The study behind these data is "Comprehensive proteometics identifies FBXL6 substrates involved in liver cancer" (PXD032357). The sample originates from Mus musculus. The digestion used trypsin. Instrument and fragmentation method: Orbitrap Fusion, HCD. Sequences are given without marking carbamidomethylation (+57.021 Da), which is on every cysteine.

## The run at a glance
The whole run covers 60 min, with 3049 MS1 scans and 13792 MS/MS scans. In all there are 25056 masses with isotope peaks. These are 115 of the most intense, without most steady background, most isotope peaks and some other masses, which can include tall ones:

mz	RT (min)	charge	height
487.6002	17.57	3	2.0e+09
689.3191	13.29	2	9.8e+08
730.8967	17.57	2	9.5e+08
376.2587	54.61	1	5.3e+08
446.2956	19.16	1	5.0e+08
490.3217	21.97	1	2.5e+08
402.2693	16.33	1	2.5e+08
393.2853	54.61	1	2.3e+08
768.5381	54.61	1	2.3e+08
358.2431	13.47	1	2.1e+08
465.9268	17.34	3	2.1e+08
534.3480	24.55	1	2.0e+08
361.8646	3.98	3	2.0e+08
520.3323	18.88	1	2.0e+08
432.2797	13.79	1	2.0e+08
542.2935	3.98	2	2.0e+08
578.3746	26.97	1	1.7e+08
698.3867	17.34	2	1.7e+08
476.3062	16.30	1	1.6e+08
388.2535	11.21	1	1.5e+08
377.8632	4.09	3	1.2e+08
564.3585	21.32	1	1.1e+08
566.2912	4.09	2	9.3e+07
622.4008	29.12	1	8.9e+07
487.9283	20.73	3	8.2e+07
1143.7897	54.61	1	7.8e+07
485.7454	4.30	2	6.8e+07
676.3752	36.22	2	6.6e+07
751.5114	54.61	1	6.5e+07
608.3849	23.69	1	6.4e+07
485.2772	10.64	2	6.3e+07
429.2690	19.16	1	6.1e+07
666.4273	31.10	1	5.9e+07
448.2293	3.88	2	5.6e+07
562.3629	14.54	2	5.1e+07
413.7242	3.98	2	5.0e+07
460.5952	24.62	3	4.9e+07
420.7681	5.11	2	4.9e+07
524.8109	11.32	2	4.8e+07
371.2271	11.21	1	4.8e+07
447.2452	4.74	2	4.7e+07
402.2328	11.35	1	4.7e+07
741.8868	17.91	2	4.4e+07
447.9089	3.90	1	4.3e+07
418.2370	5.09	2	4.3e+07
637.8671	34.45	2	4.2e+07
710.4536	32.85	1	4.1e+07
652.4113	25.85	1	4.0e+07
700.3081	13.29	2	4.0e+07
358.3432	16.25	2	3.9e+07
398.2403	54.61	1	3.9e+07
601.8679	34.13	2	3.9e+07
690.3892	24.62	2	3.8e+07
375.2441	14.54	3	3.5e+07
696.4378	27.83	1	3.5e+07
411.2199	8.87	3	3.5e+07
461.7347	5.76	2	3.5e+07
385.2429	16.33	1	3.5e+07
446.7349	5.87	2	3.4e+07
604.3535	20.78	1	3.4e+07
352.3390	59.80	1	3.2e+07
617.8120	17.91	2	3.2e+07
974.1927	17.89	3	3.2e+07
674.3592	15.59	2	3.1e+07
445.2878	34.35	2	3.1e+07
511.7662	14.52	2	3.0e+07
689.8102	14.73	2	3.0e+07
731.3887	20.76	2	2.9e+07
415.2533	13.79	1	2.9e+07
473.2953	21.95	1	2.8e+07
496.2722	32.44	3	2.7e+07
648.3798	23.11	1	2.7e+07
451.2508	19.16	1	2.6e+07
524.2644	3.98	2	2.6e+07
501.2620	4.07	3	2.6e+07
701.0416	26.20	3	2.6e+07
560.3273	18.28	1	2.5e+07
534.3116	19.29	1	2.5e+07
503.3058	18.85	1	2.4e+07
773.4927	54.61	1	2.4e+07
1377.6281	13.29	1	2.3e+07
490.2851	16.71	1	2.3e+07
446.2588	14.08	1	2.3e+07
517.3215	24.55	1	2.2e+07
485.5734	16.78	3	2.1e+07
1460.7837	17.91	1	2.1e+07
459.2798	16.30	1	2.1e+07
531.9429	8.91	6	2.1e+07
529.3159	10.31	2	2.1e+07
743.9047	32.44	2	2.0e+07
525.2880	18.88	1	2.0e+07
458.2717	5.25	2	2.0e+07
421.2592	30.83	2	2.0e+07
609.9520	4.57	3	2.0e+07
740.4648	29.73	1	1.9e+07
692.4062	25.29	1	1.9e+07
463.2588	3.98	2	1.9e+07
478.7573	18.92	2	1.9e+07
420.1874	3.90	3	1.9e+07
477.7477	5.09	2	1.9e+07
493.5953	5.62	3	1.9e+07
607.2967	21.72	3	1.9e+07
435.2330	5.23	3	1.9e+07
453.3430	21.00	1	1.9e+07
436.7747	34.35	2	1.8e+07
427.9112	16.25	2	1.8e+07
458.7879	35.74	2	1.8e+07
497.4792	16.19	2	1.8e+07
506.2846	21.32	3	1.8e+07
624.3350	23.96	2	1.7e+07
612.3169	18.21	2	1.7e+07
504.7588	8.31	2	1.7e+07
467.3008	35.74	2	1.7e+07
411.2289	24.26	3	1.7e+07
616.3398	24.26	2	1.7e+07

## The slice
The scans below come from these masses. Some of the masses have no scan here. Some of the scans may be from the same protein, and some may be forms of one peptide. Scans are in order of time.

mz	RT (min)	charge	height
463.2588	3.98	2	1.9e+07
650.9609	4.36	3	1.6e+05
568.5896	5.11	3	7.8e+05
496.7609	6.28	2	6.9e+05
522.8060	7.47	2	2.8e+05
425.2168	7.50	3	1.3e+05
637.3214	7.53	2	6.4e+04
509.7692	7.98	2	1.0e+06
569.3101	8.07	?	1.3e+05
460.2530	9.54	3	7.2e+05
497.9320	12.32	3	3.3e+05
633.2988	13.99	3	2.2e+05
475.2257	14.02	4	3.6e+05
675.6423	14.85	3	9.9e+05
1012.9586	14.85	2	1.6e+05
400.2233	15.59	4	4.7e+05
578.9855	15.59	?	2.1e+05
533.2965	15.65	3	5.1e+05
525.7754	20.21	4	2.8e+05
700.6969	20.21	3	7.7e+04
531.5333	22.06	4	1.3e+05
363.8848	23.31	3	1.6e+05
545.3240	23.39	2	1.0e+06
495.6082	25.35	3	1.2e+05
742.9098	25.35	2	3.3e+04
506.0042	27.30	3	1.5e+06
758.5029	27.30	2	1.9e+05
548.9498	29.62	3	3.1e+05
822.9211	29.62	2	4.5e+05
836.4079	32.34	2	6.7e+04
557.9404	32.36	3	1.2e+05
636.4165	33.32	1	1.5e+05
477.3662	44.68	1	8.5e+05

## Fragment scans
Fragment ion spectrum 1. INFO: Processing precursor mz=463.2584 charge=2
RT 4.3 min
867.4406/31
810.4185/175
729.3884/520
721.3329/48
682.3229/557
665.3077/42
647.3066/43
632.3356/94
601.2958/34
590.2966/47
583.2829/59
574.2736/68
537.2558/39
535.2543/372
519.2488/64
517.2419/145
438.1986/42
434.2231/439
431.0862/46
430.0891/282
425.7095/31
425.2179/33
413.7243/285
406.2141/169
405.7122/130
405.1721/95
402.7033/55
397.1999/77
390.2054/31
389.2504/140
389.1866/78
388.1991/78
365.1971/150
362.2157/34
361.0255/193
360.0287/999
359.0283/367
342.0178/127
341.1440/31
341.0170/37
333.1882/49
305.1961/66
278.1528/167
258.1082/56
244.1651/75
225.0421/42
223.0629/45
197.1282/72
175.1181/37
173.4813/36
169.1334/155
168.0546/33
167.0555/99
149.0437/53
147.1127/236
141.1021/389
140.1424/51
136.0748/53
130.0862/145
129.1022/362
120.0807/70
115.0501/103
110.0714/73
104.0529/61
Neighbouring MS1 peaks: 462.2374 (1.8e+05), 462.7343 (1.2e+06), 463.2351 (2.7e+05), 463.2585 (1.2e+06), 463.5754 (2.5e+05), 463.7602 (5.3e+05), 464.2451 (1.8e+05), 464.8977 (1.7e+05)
Likeliest peptide: VPPGADK[+114.0429]K, 0.99
Marked peaks:
y1-H2O 129.1022
y1-NH3 130.0862
y1 147.1127
a2 169.1334
b2 197.1282
b4-H2O 333.1882
internal PGAD 341.1440
y6 2+ 365.1971
y2 389.2504
b7 2+ 390.2054
y7 2+ 413.7243
internal PPGAD 438.1986
internal PGADK[+114.0429] 583.2829
y5 632.3356
y6 729.3884

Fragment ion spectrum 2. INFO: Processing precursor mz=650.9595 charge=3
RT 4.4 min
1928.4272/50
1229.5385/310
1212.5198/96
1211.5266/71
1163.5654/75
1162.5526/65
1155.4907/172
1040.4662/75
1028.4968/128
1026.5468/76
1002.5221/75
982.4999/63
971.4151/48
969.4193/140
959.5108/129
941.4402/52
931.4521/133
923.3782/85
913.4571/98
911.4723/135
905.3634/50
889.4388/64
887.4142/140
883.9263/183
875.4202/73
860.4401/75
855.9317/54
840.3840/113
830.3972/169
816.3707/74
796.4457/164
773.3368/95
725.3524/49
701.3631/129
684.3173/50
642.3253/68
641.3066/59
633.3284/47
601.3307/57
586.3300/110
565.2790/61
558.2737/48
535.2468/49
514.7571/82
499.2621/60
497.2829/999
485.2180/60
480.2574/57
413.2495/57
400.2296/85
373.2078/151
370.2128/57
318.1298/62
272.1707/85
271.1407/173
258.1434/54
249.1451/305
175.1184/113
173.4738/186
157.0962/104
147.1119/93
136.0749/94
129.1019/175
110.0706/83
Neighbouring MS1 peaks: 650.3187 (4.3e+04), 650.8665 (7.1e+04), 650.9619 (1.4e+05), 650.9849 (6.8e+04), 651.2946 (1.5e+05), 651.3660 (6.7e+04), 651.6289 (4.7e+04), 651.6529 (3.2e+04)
Likeliest peptide: YK[+114.0429]EDADSPTEDGEKPR, 0.99
Marked peaks:
imm(Y) 136.0749
y1 175.1184
y2 272.1707
y9 2+ 514.7571
b3 535.2468
y10 2+ 558.2737
y5 586.3300
y6 701.3631
y14 2+ 773.3368
y7 830.3972
b7-H2O 905.3634
b7 923.3782
y8 931.4521
y9 1028.4968

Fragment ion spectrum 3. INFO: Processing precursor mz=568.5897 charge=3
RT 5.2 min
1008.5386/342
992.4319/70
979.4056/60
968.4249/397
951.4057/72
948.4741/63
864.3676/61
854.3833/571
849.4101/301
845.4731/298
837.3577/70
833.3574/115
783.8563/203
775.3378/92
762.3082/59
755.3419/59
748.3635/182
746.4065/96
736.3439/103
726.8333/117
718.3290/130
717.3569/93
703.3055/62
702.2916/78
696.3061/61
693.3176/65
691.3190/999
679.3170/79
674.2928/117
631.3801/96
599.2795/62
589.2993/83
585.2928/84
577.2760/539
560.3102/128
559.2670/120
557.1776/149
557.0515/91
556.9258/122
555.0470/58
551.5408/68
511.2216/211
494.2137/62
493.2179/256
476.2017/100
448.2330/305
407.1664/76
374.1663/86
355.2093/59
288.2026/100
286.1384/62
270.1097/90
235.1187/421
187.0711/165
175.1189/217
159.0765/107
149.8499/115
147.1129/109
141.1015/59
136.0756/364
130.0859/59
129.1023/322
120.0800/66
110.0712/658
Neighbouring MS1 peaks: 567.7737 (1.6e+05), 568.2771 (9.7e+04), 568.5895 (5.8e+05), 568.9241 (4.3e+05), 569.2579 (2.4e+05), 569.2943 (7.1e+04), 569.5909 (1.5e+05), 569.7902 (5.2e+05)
Likeliest peptide: HPGDSK[+114.0429]NYNECIR, 0.99
Marked peaks:
imm(H) 110.0712
imm(Y) 136.0756
y1 175.1189
b2 235.1187
internal PGD 270.1097
y2 288.2026
b4 407.1664
y3 448.2330
y7-NH3 2+ 476.2017
y4-H2O 559.2670
y4 577.2760
internal PGDSK[+114.0429] 599.2795
y5-NH3 674.2928
y5 691.3190
b6-H2O 718.3290
b6 736.3439
y12-NH3 2+ 775.3378
y12 2+ 783.8563
b7-NH3 833.3574
y6-NH3 837.3577
y6 854.3833
y7-NH3 951.4057
y7 968.4249

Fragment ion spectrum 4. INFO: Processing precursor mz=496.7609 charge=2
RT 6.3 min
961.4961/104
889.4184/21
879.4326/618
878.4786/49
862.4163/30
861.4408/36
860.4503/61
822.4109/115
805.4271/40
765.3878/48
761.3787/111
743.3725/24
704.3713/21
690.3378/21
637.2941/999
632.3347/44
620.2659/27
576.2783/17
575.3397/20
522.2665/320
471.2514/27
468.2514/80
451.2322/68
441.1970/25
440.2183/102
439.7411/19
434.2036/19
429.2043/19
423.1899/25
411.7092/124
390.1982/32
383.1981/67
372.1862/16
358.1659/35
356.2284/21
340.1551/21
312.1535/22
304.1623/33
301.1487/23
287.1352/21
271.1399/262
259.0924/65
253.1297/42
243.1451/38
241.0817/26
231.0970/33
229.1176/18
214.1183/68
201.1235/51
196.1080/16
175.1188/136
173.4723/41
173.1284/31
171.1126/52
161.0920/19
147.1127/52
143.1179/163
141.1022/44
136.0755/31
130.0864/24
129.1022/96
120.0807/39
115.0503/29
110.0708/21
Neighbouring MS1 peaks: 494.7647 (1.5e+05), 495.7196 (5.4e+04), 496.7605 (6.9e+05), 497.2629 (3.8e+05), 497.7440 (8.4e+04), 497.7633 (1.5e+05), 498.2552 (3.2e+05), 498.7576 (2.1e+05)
Likeliest peptide: IK[+114.0429]DAFER, 0.99
Marked peaks:
imm(F) 120.0807
y1 175.1188
y2-NH3 287.1352
y2 304.1623
b2 356.2284
y3-NH3 434.2036
y6 2+ 440.2183
y3 451.2322
b3 471.2514
y4 522.2665
internal K[+114.0429]DAF 576.2783
y5-NH3 620.2659
y5 637.2941
y6 879.4326

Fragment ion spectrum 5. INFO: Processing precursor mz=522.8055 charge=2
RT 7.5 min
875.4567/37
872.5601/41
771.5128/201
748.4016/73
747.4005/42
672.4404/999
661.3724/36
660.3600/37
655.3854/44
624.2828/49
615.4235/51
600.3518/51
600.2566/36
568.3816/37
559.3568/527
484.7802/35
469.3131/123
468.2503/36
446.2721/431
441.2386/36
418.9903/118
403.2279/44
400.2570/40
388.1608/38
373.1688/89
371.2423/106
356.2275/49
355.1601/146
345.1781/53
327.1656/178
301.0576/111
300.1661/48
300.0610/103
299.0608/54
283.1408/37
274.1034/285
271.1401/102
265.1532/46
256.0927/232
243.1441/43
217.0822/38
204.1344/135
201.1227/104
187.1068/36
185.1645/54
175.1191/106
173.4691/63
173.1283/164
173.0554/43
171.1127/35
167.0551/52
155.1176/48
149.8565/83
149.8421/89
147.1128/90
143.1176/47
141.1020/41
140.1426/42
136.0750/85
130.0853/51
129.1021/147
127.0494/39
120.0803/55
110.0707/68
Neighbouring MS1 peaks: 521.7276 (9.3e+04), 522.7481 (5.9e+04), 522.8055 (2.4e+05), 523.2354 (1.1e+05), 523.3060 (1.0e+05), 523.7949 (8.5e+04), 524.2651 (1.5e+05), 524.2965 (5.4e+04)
Likeliest peptide: GDTVLLK[+114.0429]GK, 0.99
Marked peaks:
y1-H2O 129.1021
y1-NH3 130.0853
y1 147.1128
b2 173.0554
internal TV-CO 173.1283
y2-NH3 187.1068
internal TV 201.1227
y2 204.1344
internal DT 217.0822
b3-H2O 256.0927
b3 274.1034
internal K[+114.0429]G 300.1661
a4 345.1781
b4-H2O 355.1601
internal LK[+114.0429] 356.2275
b4 373.1688
b8-NH3 2+ 441.2386
y3 446.2721
b5-H2O 468.2503
internal LLK[+114.0429] 469.3131
y4 559.3568
internal VLLK[+114.0429] 568.3816
y5 672.4404
y6 771.5128
y7 872.5601

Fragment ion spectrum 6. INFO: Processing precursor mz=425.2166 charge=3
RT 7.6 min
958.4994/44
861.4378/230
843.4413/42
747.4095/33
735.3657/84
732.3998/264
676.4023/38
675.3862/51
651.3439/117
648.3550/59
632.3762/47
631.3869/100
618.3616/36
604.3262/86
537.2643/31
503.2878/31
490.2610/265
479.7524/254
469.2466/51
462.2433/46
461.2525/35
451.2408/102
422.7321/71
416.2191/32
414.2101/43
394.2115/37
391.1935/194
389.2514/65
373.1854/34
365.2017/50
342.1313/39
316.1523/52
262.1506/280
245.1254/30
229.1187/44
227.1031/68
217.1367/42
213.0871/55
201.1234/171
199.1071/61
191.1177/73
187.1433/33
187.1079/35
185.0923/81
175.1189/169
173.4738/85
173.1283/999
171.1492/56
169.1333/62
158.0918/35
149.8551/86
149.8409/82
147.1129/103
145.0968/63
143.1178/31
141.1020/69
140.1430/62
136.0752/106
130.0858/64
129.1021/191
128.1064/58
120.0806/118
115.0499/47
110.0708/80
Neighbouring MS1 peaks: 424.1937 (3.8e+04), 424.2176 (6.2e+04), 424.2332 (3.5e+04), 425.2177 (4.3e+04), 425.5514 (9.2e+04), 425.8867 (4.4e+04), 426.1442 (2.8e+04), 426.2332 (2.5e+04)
Likeliest peptide: SIDPEK[+114.0429]VESR, 0.99
Marked peaks:
y1-NH3 158.0918
a2 173.1283
y1 175.1189
internal DP-CO 185.0923
internal PE-CO 199.1071
b2 201.1234
internal DP 213.0871
internal PE 227.1031
internal ID 229.1187
y2-NH3 245.1254
y2 262.1506
b3 316.1523
internal DPE 342.1313
y3-H2O 373.1854
y3 391.1935
y7 2+ 479.7524
y4 490.2610
y8 2+ 537.2643
y5 732.3998
y6 861.4378
y7 958.4994

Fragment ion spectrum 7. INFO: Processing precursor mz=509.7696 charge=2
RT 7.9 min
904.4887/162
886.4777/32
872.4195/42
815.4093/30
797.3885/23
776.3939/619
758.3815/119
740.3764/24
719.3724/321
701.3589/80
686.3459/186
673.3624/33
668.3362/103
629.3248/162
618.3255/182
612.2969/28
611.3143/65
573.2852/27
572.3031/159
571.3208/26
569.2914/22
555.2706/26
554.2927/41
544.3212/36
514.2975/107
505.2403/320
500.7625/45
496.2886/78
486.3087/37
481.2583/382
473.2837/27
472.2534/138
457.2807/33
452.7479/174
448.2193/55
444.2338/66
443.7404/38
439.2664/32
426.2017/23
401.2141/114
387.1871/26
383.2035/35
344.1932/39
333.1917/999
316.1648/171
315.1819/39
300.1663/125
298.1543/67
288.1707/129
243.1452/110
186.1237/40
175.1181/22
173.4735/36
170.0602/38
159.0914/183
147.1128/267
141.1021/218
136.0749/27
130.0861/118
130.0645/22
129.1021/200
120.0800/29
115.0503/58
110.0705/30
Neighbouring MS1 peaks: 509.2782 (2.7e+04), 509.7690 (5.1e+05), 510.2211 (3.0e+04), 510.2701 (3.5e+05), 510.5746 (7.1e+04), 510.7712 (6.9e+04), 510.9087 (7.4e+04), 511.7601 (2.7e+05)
Likeliest peptide: K[+114.0429]GTIGDWK, 0.99
Marked peaks:
y1-H2O 129.1021
y1-NH3 130.0861
y1 147.1128
imm(W) 159.0914
b2 300.1663
y2-H2O 315.1819
y2-NH3 316.1648
y2 333.1917
b3-H2O 383.2035
internal TIGD 387.1871
b3 401.2141
y3 448.2193
b4-H2O 496.2886
prec-H2O 2+ 500.7625
y4 505.2403
b4 514.2975
b5-NH3 554.2927
b5 571.3208
y5 618.3255
b6-H2O 668.3362
b6 686.3459
y6-H2O 701.3589
y6 719.3724
y7-H2O 758.3815
y7 776.3939
b7 872.4195

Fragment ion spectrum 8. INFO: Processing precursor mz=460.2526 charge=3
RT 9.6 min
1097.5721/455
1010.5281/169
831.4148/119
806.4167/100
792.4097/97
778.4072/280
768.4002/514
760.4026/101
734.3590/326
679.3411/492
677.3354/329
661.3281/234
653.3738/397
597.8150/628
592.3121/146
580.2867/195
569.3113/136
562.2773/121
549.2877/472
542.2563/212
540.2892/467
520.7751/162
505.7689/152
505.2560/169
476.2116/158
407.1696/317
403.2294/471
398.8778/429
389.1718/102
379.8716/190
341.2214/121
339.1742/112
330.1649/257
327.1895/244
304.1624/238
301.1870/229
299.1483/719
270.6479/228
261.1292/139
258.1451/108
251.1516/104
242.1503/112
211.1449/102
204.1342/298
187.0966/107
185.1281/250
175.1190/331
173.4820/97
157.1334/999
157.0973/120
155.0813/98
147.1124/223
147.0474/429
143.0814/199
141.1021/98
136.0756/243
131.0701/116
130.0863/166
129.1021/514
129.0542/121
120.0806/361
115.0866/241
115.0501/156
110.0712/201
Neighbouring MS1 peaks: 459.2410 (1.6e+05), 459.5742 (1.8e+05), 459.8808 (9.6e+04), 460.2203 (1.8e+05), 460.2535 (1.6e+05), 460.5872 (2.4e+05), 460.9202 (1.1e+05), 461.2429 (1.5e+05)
Likeliest peptide: ALPSK[+114.0429]DLHVER, 0.99
Marked peaks:
imm(H) 110.0712
a2 157.1334
y1 175.1190
b2 185.1281
y4 2+ 270.6479
y2 304.1624
y5 2+ 327.1895
y9 3+ 398.8778
y3 403.2294
y7 2+ 505.7689
y4 540.2892
internal PSK[+114.0429]D 542.2563
y8 2+ 549.2877
y9 2+ 597.8150
y5 653.3738
y6 768.4002
y7 1010.5281
y8 1097.5721

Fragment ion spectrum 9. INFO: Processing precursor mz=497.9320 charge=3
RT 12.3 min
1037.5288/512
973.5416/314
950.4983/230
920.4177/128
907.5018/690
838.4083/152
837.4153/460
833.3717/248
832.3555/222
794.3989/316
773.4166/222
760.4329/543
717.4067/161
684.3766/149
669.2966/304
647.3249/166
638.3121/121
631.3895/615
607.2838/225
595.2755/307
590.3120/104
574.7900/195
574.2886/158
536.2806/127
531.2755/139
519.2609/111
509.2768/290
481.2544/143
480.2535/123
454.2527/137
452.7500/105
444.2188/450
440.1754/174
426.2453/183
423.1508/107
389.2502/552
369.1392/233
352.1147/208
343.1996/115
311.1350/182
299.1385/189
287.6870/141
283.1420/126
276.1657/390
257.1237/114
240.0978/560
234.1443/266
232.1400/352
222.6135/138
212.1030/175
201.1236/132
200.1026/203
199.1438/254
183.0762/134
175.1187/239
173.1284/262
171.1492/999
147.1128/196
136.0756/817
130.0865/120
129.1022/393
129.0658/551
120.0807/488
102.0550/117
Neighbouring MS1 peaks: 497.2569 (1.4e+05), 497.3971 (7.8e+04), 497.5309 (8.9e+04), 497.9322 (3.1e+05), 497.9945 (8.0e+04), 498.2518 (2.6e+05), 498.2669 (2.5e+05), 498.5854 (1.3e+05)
Likeliest peptide: VVGAQSLK[+114.0429]DM[+15.9949]VSK, 0.99
Marked peaks:
y1-H2O 129.1022
y1-NH3 130.0865
y1 147.1128
a2 171.1492
b2 199.1438
y2 234.1443
internal GAQ 257.1237
y4 480.2535
y5-CH4SO 531.2755
y9-H2O 2+ 574.2886
y9-NH3 2+ 574.7900
y5 595.2755
y11 2+ 647.3249
y6-CH4SO 773.4166
y6 837.4153
y7 950.4983
y8 1037.5288

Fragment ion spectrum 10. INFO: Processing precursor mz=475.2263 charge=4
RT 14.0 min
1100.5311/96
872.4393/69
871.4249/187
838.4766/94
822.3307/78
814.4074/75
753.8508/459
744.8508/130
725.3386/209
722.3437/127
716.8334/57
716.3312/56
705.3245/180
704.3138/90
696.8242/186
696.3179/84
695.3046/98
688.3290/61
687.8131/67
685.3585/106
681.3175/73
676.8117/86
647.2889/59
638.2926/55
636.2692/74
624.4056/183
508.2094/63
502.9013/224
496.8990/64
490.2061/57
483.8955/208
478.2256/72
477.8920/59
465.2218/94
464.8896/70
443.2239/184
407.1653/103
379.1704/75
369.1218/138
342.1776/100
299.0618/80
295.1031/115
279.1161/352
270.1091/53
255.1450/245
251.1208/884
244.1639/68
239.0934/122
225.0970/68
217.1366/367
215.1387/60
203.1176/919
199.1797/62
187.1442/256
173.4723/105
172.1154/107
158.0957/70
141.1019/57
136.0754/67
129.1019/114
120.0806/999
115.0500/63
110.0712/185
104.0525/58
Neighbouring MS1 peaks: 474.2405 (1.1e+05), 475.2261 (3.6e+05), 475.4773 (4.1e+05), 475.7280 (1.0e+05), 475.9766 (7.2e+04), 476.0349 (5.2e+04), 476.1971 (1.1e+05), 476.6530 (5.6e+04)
Likeliest peptide: FMLPGDHTQGEK[+114.0429]TSHV, 0.99
Marked peaks:
imm(M) 104.0525
imm(H) 110.0712
imm(F) 120.0806
internal SH 225.0970
a2 251.1208
y2 255.1450
internal PGD 270.1091
b2 279.1161
y3 342.1776
internal PGDH 407.1653
y4 443.2239
y13 3+ 502.9013
internal PGDHTQ 636.2692
y11 2+ 676.8117
y5 685.3585
y12-H2O 2+ 696.3179
y12 2+ 705.3245
y13-H2O 2+ 744.8508
y13 2+ 753.8508
y6 814.4074
y7 871.4249
y9 1100.5311

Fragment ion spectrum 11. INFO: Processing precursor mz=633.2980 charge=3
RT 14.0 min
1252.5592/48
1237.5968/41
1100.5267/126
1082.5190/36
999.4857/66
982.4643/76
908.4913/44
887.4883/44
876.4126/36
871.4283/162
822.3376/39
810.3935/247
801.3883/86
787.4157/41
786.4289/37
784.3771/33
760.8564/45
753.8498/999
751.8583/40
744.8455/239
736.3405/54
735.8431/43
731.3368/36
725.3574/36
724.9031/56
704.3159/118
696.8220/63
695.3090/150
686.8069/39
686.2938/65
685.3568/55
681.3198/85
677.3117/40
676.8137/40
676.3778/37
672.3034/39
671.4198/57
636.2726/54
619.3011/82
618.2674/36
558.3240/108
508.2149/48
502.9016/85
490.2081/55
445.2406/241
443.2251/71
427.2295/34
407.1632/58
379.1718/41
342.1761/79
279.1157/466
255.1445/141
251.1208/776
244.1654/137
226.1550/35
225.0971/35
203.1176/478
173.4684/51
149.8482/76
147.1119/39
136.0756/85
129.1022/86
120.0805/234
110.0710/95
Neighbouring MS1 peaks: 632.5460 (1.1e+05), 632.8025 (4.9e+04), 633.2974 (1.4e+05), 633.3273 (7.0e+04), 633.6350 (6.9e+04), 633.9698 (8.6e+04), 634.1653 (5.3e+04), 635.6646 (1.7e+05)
The same neutral mass as scan 10, in a different charge state and at about the same time. The peaks in common include scan 10's y3, y4, y5, y7, y9, y11 2+, y13 2+ and y13 3+.
Likeliest peptide: FMLPGDHTQGEK[+114.0429]TSHV, 0.99
Marked peaks:
imm(H) 110.0710
imm(F) 120.0805
internal SH 225.0971
a2 251.1208
y2 255.1445
b2 279.1157
y3 342.1761
y4 443.2251
y13 3+ 502.9016
internal PGDHT 508.2149
y10 2+ 619.3011
internal PGDHTQ 636.2726
y11 2+ 676.8137
y11 2+ isotope 677.3117
y5 685.3568
y13-H2O 2+ 744.8455
y13 2+ 753.8498
y14-H2O 2+ 801.3883
y14 2+ 810.3935
y7 871.4283
y8-NH3 982.4643
y8 999.4857
y9-H2O 1082.5190
y9 1100.5267
y10 1237.5968

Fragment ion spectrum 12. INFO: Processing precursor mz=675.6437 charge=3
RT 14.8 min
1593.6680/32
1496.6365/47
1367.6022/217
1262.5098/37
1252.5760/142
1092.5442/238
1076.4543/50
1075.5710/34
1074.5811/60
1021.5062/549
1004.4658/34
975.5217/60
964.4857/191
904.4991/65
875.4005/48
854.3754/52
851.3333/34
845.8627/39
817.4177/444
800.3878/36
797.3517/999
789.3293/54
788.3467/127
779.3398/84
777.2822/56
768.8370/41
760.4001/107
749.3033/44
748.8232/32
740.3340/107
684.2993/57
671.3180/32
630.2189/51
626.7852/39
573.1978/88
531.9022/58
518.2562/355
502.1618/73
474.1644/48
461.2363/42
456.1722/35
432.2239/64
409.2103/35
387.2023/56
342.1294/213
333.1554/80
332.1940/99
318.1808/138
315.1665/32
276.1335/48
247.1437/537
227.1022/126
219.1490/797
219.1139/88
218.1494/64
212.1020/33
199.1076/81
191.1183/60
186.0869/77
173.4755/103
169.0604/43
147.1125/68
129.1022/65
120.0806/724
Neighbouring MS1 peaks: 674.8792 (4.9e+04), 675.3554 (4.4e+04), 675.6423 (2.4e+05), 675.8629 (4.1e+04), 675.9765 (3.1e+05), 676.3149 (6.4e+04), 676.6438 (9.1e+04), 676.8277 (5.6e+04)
Likeliest peptide: VFANPEDCAGFGK[+114.0429]GENAK, 0.99
Marked peaks:
imm(F) 120.0806
y1-H2O 129.1022
y1 147.1125
internal AN 186.0869
internal FA-CO 191.1183
internal PE-CO 199.1076
internal NP 212.1020
y2 218.1494
internal FA 219.1139
a2 219.1490
internal PE 227.1022
b2 247.1437
internal AGF 276.1335
y3-NH3 315.1665
b3 318.1808
y3 332.1940
internal FAN 333.1554
internal PED 342.1294
y7 2+ 409.2103
b4 432.2239
internal NPED 456.1722
y4 461.2363
internal PEDC 502.1618
y5 518.2562
internal PEDCA 573.1978
y11 2+ 626.7852
internal PEDCAG 630.2189
y12 2+ 684.2993
y13 2+ 748.8232
y6 760.4001
y14-H2O 2+ 788.3467
y14 2+ 797.3517
y7-NH3 800.3878
y7 817.4177
y15-NH3 2+ 845.8627
y15 2+ 854.3754
y8 964.4857
y9-NH3 1004.4658
y9 1021.5062
y10 1092.5442
y11 1252.5760
y12 1367.6022
y13 1496.6365

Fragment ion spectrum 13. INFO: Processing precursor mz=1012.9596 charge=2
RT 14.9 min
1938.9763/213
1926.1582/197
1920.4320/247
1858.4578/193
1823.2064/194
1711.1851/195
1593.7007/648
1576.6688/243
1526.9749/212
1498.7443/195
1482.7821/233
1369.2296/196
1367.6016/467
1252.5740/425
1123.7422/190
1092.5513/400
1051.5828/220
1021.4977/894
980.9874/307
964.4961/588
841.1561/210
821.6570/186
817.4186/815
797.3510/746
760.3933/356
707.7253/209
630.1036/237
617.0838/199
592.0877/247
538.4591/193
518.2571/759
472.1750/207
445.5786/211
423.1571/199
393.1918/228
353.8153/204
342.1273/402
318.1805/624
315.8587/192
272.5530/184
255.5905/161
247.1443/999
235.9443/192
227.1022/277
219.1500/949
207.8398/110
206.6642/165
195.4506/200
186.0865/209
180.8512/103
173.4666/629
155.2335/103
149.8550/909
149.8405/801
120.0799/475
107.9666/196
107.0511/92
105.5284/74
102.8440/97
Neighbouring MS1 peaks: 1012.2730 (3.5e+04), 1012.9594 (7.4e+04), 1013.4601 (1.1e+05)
The same neutral mass as scan 12, at another charge and at about the same time. The peaks in common include scan 12's y6, y7, y8, y9, y10, y11, y12 and y14 2+.
Likeliest peptide: VFANPEDCAGFGK[+114.0429]GENAK, 0.99
Marked peaks:
imm(F) 120.0799
internal AN 186.0865
a2 219.1500
internal PE 227.1022
b2 247.1443
b3 318.1805
internal PED 342.1273
y5 518.2571
y6 760.3933
y14 2+ 797.3510
y7 817.4186
y8 964.4961
y9 1021.4977
y10 1092.5513
y11 1252.5740
y12 1367.6016
y14-NH3 1576.6688
y14 1593.7007

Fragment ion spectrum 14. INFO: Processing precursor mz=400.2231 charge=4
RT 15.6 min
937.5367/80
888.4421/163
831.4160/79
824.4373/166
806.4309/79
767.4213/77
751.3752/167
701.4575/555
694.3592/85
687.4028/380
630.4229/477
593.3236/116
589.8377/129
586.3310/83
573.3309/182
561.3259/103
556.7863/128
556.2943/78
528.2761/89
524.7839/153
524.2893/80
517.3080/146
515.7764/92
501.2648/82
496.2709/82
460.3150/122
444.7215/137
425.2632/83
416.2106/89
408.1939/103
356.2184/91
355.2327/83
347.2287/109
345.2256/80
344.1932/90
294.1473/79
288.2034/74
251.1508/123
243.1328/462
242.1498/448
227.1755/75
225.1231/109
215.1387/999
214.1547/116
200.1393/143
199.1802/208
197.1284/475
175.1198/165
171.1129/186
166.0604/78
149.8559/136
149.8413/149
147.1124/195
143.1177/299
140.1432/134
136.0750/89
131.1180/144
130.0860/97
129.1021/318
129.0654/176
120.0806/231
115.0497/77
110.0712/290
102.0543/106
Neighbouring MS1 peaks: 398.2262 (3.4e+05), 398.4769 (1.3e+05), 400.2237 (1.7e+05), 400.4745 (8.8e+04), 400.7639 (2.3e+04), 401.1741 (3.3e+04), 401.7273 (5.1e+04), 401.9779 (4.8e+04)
Likeliest peptide: LEILQIHTK[+114.0429]NM[+15.9949]K, 0.99
Marked peaks:
imm(E) 102.0543
imm(H) 110.0712
y1-H2O 129.1021
y1-NH3 130.0860
y1 147.1124
a2 215.1387
b2-H2O 225.1231
b2 243.1328
y2 294.1473
y3-CH4SO 344.1932
internal ILQ 355.2327
b3 356.2184
y3 408.1939
y6 2+ 444.7215
y7 2+ 501.2648
y8-H2O 2+ 556.2943
y8-NH3 2+ 556.7863
y4-CH4SO 586.3310
y5 751.3752
y6-CH4SO 824.4373
y6 888.4421

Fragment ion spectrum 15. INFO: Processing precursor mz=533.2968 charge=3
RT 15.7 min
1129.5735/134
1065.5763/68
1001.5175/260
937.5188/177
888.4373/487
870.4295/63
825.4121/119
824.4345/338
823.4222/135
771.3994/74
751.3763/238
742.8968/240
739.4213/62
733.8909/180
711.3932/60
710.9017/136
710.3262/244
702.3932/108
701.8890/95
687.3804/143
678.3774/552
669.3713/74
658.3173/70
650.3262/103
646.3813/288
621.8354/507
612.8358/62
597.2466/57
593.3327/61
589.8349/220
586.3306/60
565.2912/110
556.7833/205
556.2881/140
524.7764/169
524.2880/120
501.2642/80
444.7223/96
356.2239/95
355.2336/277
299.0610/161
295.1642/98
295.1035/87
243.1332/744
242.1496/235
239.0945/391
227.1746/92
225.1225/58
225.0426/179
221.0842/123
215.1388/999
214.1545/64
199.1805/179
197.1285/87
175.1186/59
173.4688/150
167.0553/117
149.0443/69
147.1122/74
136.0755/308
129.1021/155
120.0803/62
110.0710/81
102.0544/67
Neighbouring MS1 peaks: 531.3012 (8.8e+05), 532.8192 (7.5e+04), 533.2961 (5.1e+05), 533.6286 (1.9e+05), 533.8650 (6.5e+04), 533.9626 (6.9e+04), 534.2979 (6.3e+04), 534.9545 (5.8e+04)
The same neutral mass as scan 14, in a different charge state and at about the same time. The peaks in common include that scan's b2, b3, y1, y5, y6, y6 2+ and y7 2+.
Likeliest peptide: LEILQIHTK[+114.0429]NM[+15.9949]K, 0.90; LEILQIHTKNM[+15.9949]K[+114.0429], 0.05
The peaks do not settle the modification site.
Marked peaks for the leading candidate:
imm(E) 102.0544
imm(H) 110.0710
y1-H2O 129.1021
y1 147.1122
internal IL-CO 199.1805
internal LQ-CO 214.1545
a2 215.1388
b2-H2O 225.1225
internal IL 227.1746
internal LQ 242.1496
b2 243.1332
internal ILQ 355.2336
b3 356.2239
y6 2+ 444.7223
y7 2+ 501.2642
y8-H2O 2+ 556.2881
y8-NH3 2+ 556.7833
y8 2+ 565.2912
y4-CH4SO 586.3306
y9-CH4SO 2+ 589.8349
y9-H2O 2+ 612.8358
y9 2+ 621.8354
y10-CH4SO 2+ 646.3813
y4 650.3262
y10-H2O 2+ 669.3713
y10 2+ 678.3774
y5-CH4SO 687.3804
y11-CH4SO 2+ 710.9017
y11-H2O 2+ 733.8909
y11 2+ 742.8968
y5 751.3763
y6-CH4SO 824.4345
y6-H2O 870.4295
y6 888.4373
y7-CH4SO 937.5188
y7 1001.5175
y8-CH4SO 1065.5763
y8 1129.5735

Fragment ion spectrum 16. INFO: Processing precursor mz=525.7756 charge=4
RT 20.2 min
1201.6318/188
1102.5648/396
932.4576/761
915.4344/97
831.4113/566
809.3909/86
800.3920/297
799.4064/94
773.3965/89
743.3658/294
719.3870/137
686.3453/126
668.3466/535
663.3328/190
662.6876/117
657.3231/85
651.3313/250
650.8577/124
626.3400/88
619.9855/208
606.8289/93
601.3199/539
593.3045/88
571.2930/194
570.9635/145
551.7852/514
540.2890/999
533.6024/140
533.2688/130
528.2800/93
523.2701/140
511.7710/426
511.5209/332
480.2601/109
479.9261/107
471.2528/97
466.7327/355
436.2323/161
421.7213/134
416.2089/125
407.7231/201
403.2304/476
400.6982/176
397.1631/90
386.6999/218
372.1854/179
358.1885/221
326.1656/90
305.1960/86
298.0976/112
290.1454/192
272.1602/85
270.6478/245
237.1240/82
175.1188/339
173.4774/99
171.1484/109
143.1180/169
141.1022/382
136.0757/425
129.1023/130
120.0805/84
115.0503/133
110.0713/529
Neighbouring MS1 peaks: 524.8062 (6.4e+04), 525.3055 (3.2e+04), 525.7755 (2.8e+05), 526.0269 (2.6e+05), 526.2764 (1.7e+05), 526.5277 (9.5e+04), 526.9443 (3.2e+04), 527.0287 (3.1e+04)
Likeliest peptide: K[+114.0429]FICHVVGITYQHIDR, 0.99
Marked peaks:
imm(H) 110.0713
imm(F) 120.0805
imm(Y) 136.0757
y1 175.1188
y4 2+ 270.6478
internal GIT 272.1602
y2 290.1454
internal CH 298.0976
y5-NH3 2+ 326.1656
internal CHV 397.1631
b5 2+ 400.6982
y3 403.2304
y6 2+ 416.2089
y7 2+ 466.7327
y12 3+ 479.9261
y12 3+ isotope 480.2601
y8 2+ 523.2701
b8 2+ 528.2800
y13 3+ 533.2688
y13 3+ isotope 533.6024
y4 540.2890
y9 2+ 551.7852
y14 3+ 570.9635
y14 3+ isotope 571.2930
y10 2+ 601.3199
y15 3+ 619.9855
b10-H2O 2+ 626.3400
y11 2+ 650.8577
b4 663.3328
y5 668.3466
y12 2+ 719.3870
y13 2+ 799.4064
b5 800.3920
y6 831.4113
y7-NH3 915.4344
y7 932.4576
y9 1102.5648
y10 1201.6318

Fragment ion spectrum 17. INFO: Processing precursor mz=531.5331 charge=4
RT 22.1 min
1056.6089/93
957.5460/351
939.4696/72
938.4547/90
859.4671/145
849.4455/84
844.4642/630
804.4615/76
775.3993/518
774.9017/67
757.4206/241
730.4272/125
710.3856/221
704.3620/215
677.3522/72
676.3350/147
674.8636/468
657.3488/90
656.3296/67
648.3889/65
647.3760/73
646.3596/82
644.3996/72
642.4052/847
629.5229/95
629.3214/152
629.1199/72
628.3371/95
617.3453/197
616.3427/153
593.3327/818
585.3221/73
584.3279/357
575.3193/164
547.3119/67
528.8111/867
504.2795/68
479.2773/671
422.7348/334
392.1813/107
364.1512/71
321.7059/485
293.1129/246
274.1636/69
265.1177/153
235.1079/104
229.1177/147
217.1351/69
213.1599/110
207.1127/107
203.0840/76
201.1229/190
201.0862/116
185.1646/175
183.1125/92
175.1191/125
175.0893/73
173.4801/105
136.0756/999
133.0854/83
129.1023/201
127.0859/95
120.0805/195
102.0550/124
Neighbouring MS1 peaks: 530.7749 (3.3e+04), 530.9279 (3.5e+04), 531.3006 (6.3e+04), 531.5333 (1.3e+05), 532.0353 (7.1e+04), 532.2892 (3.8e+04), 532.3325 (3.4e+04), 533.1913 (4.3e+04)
Likeliest peptide: FKEVAEAYEVLSDPK[+114.0429]KR, 0.55; FKEVAEAYEVLSDPKK[+114.0429]R, 0.40
The peaks do not settle the modification site.
Marked peaks for the leading candidate:
imm(E) 102.0550
imm(F) 120.0805
imm(Y) 136.0756
y1 175.1191
internal LS-H2O 183.1125
internal VL-CO 185.1646
internal AE 201.0862
internal LS 201.1229
internal AY-CO 207.1127
internal VL 213.1599
internal EV 229.1177
internal AY 235.1079
internal YE-CO 265.1177
internal YE 293.1129
y4 2+ 321.7059
internal EAY 364.1512
internal YEV 392.1813
y6 2+ 422.7348
y7 2+ 479.2773
b4 504.2795
y8 2+ 528.8111
b5 575.3193
y9-H2O 2+ 584.3279
y9 2+ 593.3327
y4 642.4052
y10 2+ 674.8636
b6 704.3620
y11 2+ 710.3856
y12 2+ 774.9017
b7 775.3993
y6 844.4642
b8 938.4547
y7 957.5460
y8 1056.6089

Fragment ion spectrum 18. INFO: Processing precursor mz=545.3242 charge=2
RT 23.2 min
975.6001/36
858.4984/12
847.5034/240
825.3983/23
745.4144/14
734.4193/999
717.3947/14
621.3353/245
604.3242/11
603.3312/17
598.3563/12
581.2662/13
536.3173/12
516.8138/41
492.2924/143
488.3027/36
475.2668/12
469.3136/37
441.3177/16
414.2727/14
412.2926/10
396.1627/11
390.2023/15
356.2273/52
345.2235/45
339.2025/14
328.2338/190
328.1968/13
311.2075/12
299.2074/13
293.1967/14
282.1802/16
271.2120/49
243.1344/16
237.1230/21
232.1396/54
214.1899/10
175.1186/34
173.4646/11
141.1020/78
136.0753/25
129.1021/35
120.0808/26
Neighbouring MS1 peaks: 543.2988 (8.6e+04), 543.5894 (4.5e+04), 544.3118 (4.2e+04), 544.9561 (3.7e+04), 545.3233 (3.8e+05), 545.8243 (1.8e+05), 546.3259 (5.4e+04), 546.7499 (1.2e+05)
Likeliest peptide: K[+114.0429]ILEFLGR, 0.99
Marked peaks:
imm(F) 120.0808
y1 175.1186
y2 232.1396
internal LE 243.1344
y3-NH3 328.1968
a2 328.2338
b2-NH3 339.2025
y3 345.2235
b2 356.2273
internal LEF 390.2023
a3 441.3177
b3 469.3136
y4-NH3 475.2668
y4 492.2924
prec-H2O 2+ 536.3173
b4 598.3563
y5-H2O 603.3312
y5 621.3353
y6-NH3 717.3947
y6 734.4193
b5 745.4144
y7 847.5034
b6 858.4984

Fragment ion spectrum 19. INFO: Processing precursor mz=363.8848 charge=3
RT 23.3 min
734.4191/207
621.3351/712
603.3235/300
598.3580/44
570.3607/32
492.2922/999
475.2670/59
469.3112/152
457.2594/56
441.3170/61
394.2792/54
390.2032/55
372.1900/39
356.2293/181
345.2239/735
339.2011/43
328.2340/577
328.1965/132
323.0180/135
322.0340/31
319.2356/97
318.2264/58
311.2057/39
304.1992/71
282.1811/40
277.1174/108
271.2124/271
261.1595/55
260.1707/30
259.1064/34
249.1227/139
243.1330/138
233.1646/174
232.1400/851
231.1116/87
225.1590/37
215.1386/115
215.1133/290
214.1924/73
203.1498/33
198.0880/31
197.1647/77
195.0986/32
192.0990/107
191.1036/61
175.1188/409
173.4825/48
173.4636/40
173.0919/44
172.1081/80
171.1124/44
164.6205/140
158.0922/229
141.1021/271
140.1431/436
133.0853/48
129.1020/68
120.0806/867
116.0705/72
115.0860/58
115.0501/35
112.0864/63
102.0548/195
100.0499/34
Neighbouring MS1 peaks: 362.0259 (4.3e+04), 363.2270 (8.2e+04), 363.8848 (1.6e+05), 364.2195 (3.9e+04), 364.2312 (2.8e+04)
The same neutral mass as scan 18, at another charge and at about the same time. Shared peaks include scan 18's b3, b4, y1, y2, y3, y4, y5 and y6.
Likeliest peptide: K[+114.0429]ILEFLGR, 0.99
Marked peaks:
imm(E) 102.0548
imm(R-NH3) 112.0864
imm(F) 120.0806
y1-NH3 158.0922
internal LG 171.1124
y1 175.1188
y2-NH3 215.1133
internal LE-CO 215.1386
y2 232.1400
internal FL-CO 233.1646
internal LE 243.1330
internal EF-CO 249.1227
internal EF-H2O 259.1064
internal FL 261.1595
internal EF 277.1174
y3-NH3 328.1965
a2 328.2340
b2-NH3 339.2011
y3 345.2239
b2 356.2293
internal LEF-H2O 372.1900
internal LEF 390.2032
a3 441.3170
b3 469.3112
y4-NH3 475.2670
y4 492.2922
a4 570.3607
b4 598.3580
y5-H2O 603.3235
y5 621.3351
y6 734.4191

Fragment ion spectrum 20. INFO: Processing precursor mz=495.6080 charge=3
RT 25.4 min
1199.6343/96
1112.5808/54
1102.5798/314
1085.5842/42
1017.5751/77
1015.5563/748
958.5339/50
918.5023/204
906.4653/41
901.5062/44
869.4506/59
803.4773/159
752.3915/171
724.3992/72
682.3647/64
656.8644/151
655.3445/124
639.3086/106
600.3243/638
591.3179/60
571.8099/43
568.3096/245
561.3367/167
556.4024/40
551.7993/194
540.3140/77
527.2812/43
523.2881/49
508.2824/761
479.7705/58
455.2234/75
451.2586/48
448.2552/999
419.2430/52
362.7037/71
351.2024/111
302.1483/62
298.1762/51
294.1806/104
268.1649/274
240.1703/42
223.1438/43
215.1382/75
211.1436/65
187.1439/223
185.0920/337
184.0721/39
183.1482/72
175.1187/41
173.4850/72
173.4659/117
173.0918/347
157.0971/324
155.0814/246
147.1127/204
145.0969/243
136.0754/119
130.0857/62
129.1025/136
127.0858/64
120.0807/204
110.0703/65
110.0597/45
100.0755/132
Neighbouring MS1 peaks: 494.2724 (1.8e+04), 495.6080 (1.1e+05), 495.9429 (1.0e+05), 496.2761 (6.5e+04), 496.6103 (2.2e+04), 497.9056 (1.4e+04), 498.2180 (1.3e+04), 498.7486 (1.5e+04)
Likeliest peptide: ATLPSPDK[+114.0429]LPGFK, 0.99
Marked peaks:
imm(F) 120.0807
y1-H2O 129.1025
y1-NH3 130.0857
a2 145.0969
y1 147.1127
b2-H2O 155.0814
internal PS-CO 157.0971
b2 173.0918
internal LP-CO 183.1482
internal PS 185.0920
internal TL-CO 187.1439
internal LP 211.1436
internal TL 215.1382
b3-H2O 268.1649
y2 294.1806
internal LPS 298.1762
internal PGF 302.1483
y3 351.2024
y4 448.2552
internal PDK[+114.0429] 455.2234
y8 2+ 508.2824
y9 2+ 551.7993
y5 561.3367
internal PDK[+114.0429]L 568.3096
y10-H2O 2+ 591.3179
y10 2+ 600.3243
internal PSPDK[+114.0429] 639.3086
y11 2+ 656.8644
internal PSPDK[+114.0429]L 752.3915
y6 803.4773
b8-H2O 906.4653
y7 918.5023
y8 1015.5563
y9 1102.5798
y10 1199.6343

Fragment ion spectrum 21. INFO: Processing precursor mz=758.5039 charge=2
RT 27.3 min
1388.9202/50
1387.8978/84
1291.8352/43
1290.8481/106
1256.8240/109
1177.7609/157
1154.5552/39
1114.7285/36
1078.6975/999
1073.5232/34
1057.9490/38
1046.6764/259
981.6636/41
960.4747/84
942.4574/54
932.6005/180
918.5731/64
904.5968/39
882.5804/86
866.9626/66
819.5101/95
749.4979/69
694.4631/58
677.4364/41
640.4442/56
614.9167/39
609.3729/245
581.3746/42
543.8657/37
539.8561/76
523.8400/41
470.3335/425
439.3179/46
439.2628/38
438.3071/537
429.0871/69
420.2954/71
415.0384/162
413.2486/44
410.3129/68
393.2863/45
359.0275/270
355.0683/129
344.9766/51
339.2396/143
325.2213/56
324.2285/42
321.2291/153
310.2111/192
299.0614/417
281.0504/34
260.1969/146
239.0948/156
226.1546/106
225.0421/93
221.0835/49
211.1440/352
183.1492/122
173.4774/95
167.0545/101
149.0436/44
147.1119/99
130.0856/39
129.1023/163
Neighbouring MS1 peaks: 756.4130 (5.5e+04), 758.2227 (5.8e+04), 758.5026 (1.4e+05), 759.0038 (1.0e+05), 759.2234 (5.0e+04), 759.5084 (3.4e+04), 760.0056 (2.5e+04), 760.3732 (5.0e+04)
Likeliest peptide: KPLVPVK[+114.0429]GIPLIK, 0.99
Marked peaks:
y1-H2O 129.1023
y1-NH3 130.0856
y1 147.1119
internal PL-CO 183.1492
internal PL 211.1440
b2 226.1546
y2 260.1969
internal PLV 310.2111
b3-H2O 321.2291
internal IPL 324.2285
b3 339.2396
a4 410.3129
internal K[+114.0429]GI 413.2486
b4-H2O 420.2954
b4 438.3071
y4 470.3335
b9 2+ 523.8400
y9 2+ 539.8561
internal PVK[+114.0429]GI 609.3729
y6 640.4442
y12 2+ 694.4631
prec-H2O 2+ 749.4979
y7 882.5804
y8 981.6636
b9 1046.6764
y9 1078.6975
y10 1177.7609
b11 1256.8240
y11 1290.8481
y12 1387.8978

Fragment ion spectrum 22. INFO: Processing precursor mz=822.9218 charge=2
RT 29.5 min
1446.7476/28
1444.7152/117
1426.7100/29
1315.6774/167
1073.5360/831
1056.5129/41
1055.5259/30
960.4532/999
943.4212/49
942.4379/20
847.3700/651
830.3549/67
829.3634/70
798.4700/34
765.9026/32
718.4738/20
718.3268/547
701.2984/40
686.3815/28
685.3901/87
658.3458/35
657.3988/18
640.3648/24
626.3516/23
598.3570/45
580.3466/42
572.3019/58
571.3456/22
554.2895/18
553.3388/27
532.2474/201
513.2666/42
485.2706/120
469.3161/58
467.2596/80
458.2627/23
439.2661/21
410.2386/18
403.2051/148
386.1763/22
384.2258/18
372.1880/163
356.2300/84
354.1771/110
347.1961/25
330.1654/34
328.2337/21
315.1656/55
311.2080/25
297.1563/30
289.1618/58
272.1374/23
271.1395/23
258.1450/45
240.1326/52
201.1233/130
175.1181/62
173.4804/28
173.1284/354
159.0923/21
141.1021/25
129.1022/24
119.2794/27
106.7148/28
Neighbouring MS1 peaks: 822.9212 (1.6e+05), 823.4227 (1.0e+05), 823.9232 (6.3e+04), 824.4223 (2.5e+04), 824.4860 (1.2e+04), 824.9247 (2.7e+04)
Likeliest peptide: SIEK[+114.0429]LLEWENNR, 0.99
Marked peaks:
imm(W) 159.0923
a2 173.1284
y1 175.1181
b2 201.1233
y2-NH3 272.1374
y2 289.1618
internal K[+114.0429]L-CO 328.2337
b3 330.1654
internal EK[+114.0429]-H2O 354.1771
internal K[+114.0429]L 356.2300
internal EK[+114.0429] 372.1880
y3-NH3 386.1763
y3 403.2051
internal IEK[+114.0429]-H2O 467.2596
internal K[+114.0429]LL 469.3161
internal IEK[+114.0429] 485.2706
y4 532.2474
b4-H2O 554.2895
b4 572.3019
internal IEK[+114.0429]L 598.3570
y9 2+ 658.3458
b5 685.3901
y5-NH3 701.2984
y5 718.3268
b6 798.4700
y6-H2O 829.3634
y6 847.3700
y7-H2O 942.4379
y7-NH3 943.4212
y7 960.4532
y8-H2O 1055.5259
y8-NH3 1056.5129
y8 1073.5360
y9 1315.6774
y10-H2O 1426.7100
y10 1444.7152

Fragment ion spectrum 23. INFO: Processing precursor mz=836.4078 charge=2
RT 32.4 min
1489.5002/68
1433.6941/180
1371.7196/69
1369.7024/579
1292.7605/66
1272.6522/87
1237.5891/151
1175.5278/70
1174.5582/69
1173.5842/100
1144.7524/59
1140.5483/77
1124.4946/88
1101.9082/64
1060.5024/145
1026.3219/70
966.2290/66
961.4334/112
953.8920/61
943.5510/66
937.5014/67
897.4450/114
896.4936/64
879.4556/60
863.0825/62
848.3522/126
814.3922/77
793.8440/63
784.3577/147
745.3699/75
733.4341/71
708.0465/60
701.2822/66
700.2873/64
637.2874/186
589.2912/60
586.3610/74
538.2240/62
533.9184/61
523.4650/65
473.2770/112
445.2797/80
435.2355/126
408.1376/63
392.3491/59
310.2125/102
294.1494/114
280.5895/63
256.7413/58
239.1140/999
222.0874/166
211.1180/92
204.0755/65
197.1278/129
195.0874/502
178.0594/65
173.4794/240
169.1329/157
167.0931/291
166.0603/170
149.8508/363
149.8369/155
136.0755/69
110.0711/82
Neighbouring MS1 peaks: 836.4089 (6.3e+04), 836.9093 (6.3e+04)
Likeliest peptide: THPVLYLFYEDM[+15.9949]K, 0.99
Marked peaks:
imm(H) 110.0711
imm(Y) 136.0755
a2 211.1180
b2 239.1140
y2 294.1494
internal PVL 310.2125
internal YED 408.1376
b4 435.2355
internal PVLY 473.2770
y4 538.2240
internal PVLYL 586.3610
y5-CH4SO 637.2874
y5 701.2822
internal PVLYLF 733.4341
y6-CH4SO 784.3577
y6 848.3522
y7 961.4334
y8-CH4SO 1060.5024
y8 1124.4946
y9-CH4SO 1173.5842
y9 1237.5891
y10-CH4SO 1272.6522
y11-CH4SO 1369.7024
y11 1433.6941

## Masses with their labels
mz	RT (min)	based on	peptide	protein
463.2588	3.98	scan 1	VPPGADK[+114.0429]K	Rps10
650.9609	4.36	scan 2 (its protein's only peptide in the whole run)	YK[+114.0429]EDADSPTEDGEKPR	Mgrn1 (rests on one peptide)
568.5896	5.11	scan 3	HPGDSK[+114.0429]NYNECIR	Ube2z
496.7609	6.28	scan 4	IK[+114.0429]DAFER	Pgd
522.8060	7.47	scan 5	GDTVLLK[+114.0429]GK	Vcp
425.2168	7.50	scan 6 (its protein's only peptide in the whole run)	SIDPEK[+114.0429]VESR	Endogenous murine leukemia virus (Q61533) (rests on one peptide)
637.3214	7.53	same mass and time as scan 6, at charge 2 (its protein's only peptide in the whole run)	SIDPEK[+114.0429]VESR	Endogenous murine leukemia virus (Q61533) (rests on one peptide)
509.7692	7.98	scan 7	K[+114.0429]GTIGDWK	Sult1a1 (or a close relative)
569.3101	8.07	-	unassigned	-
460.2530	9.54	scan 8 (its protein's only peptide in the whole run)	ALPSK[+114.0429]DLHVER	Gja4 (rests on one peptide)
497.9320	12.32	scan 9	VVGAQSLK[+114.0429]DM[+15.9949]VSK	Pgd
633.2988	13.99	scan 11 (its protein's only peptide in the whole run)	FMLPGDHTQGEK[+114.0429]TSHV	Steap3 (or a close relative) (rests on one peptide)
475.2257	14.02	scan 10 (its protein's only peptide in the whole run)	FMLPGDHTQGEK[+114.0429]TSHV	Steap3 (or a close relative) (rests on one peptide)
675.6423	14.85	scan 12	VFANPEDCAGFGK[+114.0429]GENAK	Mgst1
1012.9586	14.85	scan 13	VFANPEDCAGFGK[+114.0429]GENAK	Mgst1
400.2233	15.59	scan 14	LEILQIHTK[+114.0429]NM[+15.9949]K	Vcp
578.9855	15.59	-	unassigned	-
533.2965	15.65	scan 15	LEILQIHTK[+114.0429]NM[+15.9949]K (site uncertain)	Vcp
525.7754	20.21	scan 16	K[+114.0429]FICHVVGITYQHIDR	Eif3k
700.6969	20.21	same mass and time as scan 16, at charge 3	K[+114.0429]FICHVVGITYQHIDR	Eif3k
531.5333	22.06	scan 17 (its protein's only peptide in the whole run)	FKEVAEAYEVLSDPK[+114.0429]KR (site uncertain)	Dnajb4 (rests on one peptide)
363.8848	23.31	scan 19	K[+114.0429]ILEFLGR	Sult1a1
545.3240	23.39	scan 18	K[+114.0429]ILEFLGR	Sult1a1
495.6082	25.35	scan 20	ATLPSPDK[+114.0429]LPGFK	Uba1
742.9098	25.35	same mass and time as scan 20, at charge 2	ATLPSPDK[+114.0429]LPGFK	Uba1
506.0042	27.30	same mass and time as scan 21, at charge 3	KPLVPVK[+114.0429]GIPLIK	Sult1a1
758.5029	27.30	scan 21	KPLVPVK[+114.0429]GIPLIK	Sult1a1
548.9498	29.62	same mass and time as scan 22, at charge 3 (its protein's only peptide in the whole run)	SIEK[+114.0429]LLEWENNR	Chic2 (rests on one peptide)
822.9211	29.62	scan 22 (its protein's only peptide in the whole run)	SIEK[+114.0429]LLEWENNR	Chic2 (rests on one peptide)
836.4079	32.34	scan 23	THPVLYLFYEDM[+15.9949]K	Sult1a1
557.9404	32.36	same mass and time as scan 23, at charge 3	THPVLYLFYEDM[+15.9949]K	Sult1a1
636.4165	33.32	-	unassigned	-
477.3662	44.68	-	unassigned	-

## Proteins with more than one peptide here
- Scans 4 and 9: 2 peptides of 6-phosphogluconate dehydrogenase, decarboxylating (Pgd, Q9DCD0). These scans cover residues 52-64 and 376-382 of its 483 residues.
- Scans 5, 14 and 15: 2 peptides of Transitional endoplasmic reticulum ATPase (Vcp, Q01853). These scans cover residues 54-62 and 378-389 of its 806 residues.
- Scans 7, 18, 19, 21 and 23: 4 peptides of Sulfotransferase 1A1 (Sult1a1, P52840). These scans cover residues 6-18, 181-193, 202-209 and 254-261 of its 291 residues. 1 of the peptides could also come from a close relative.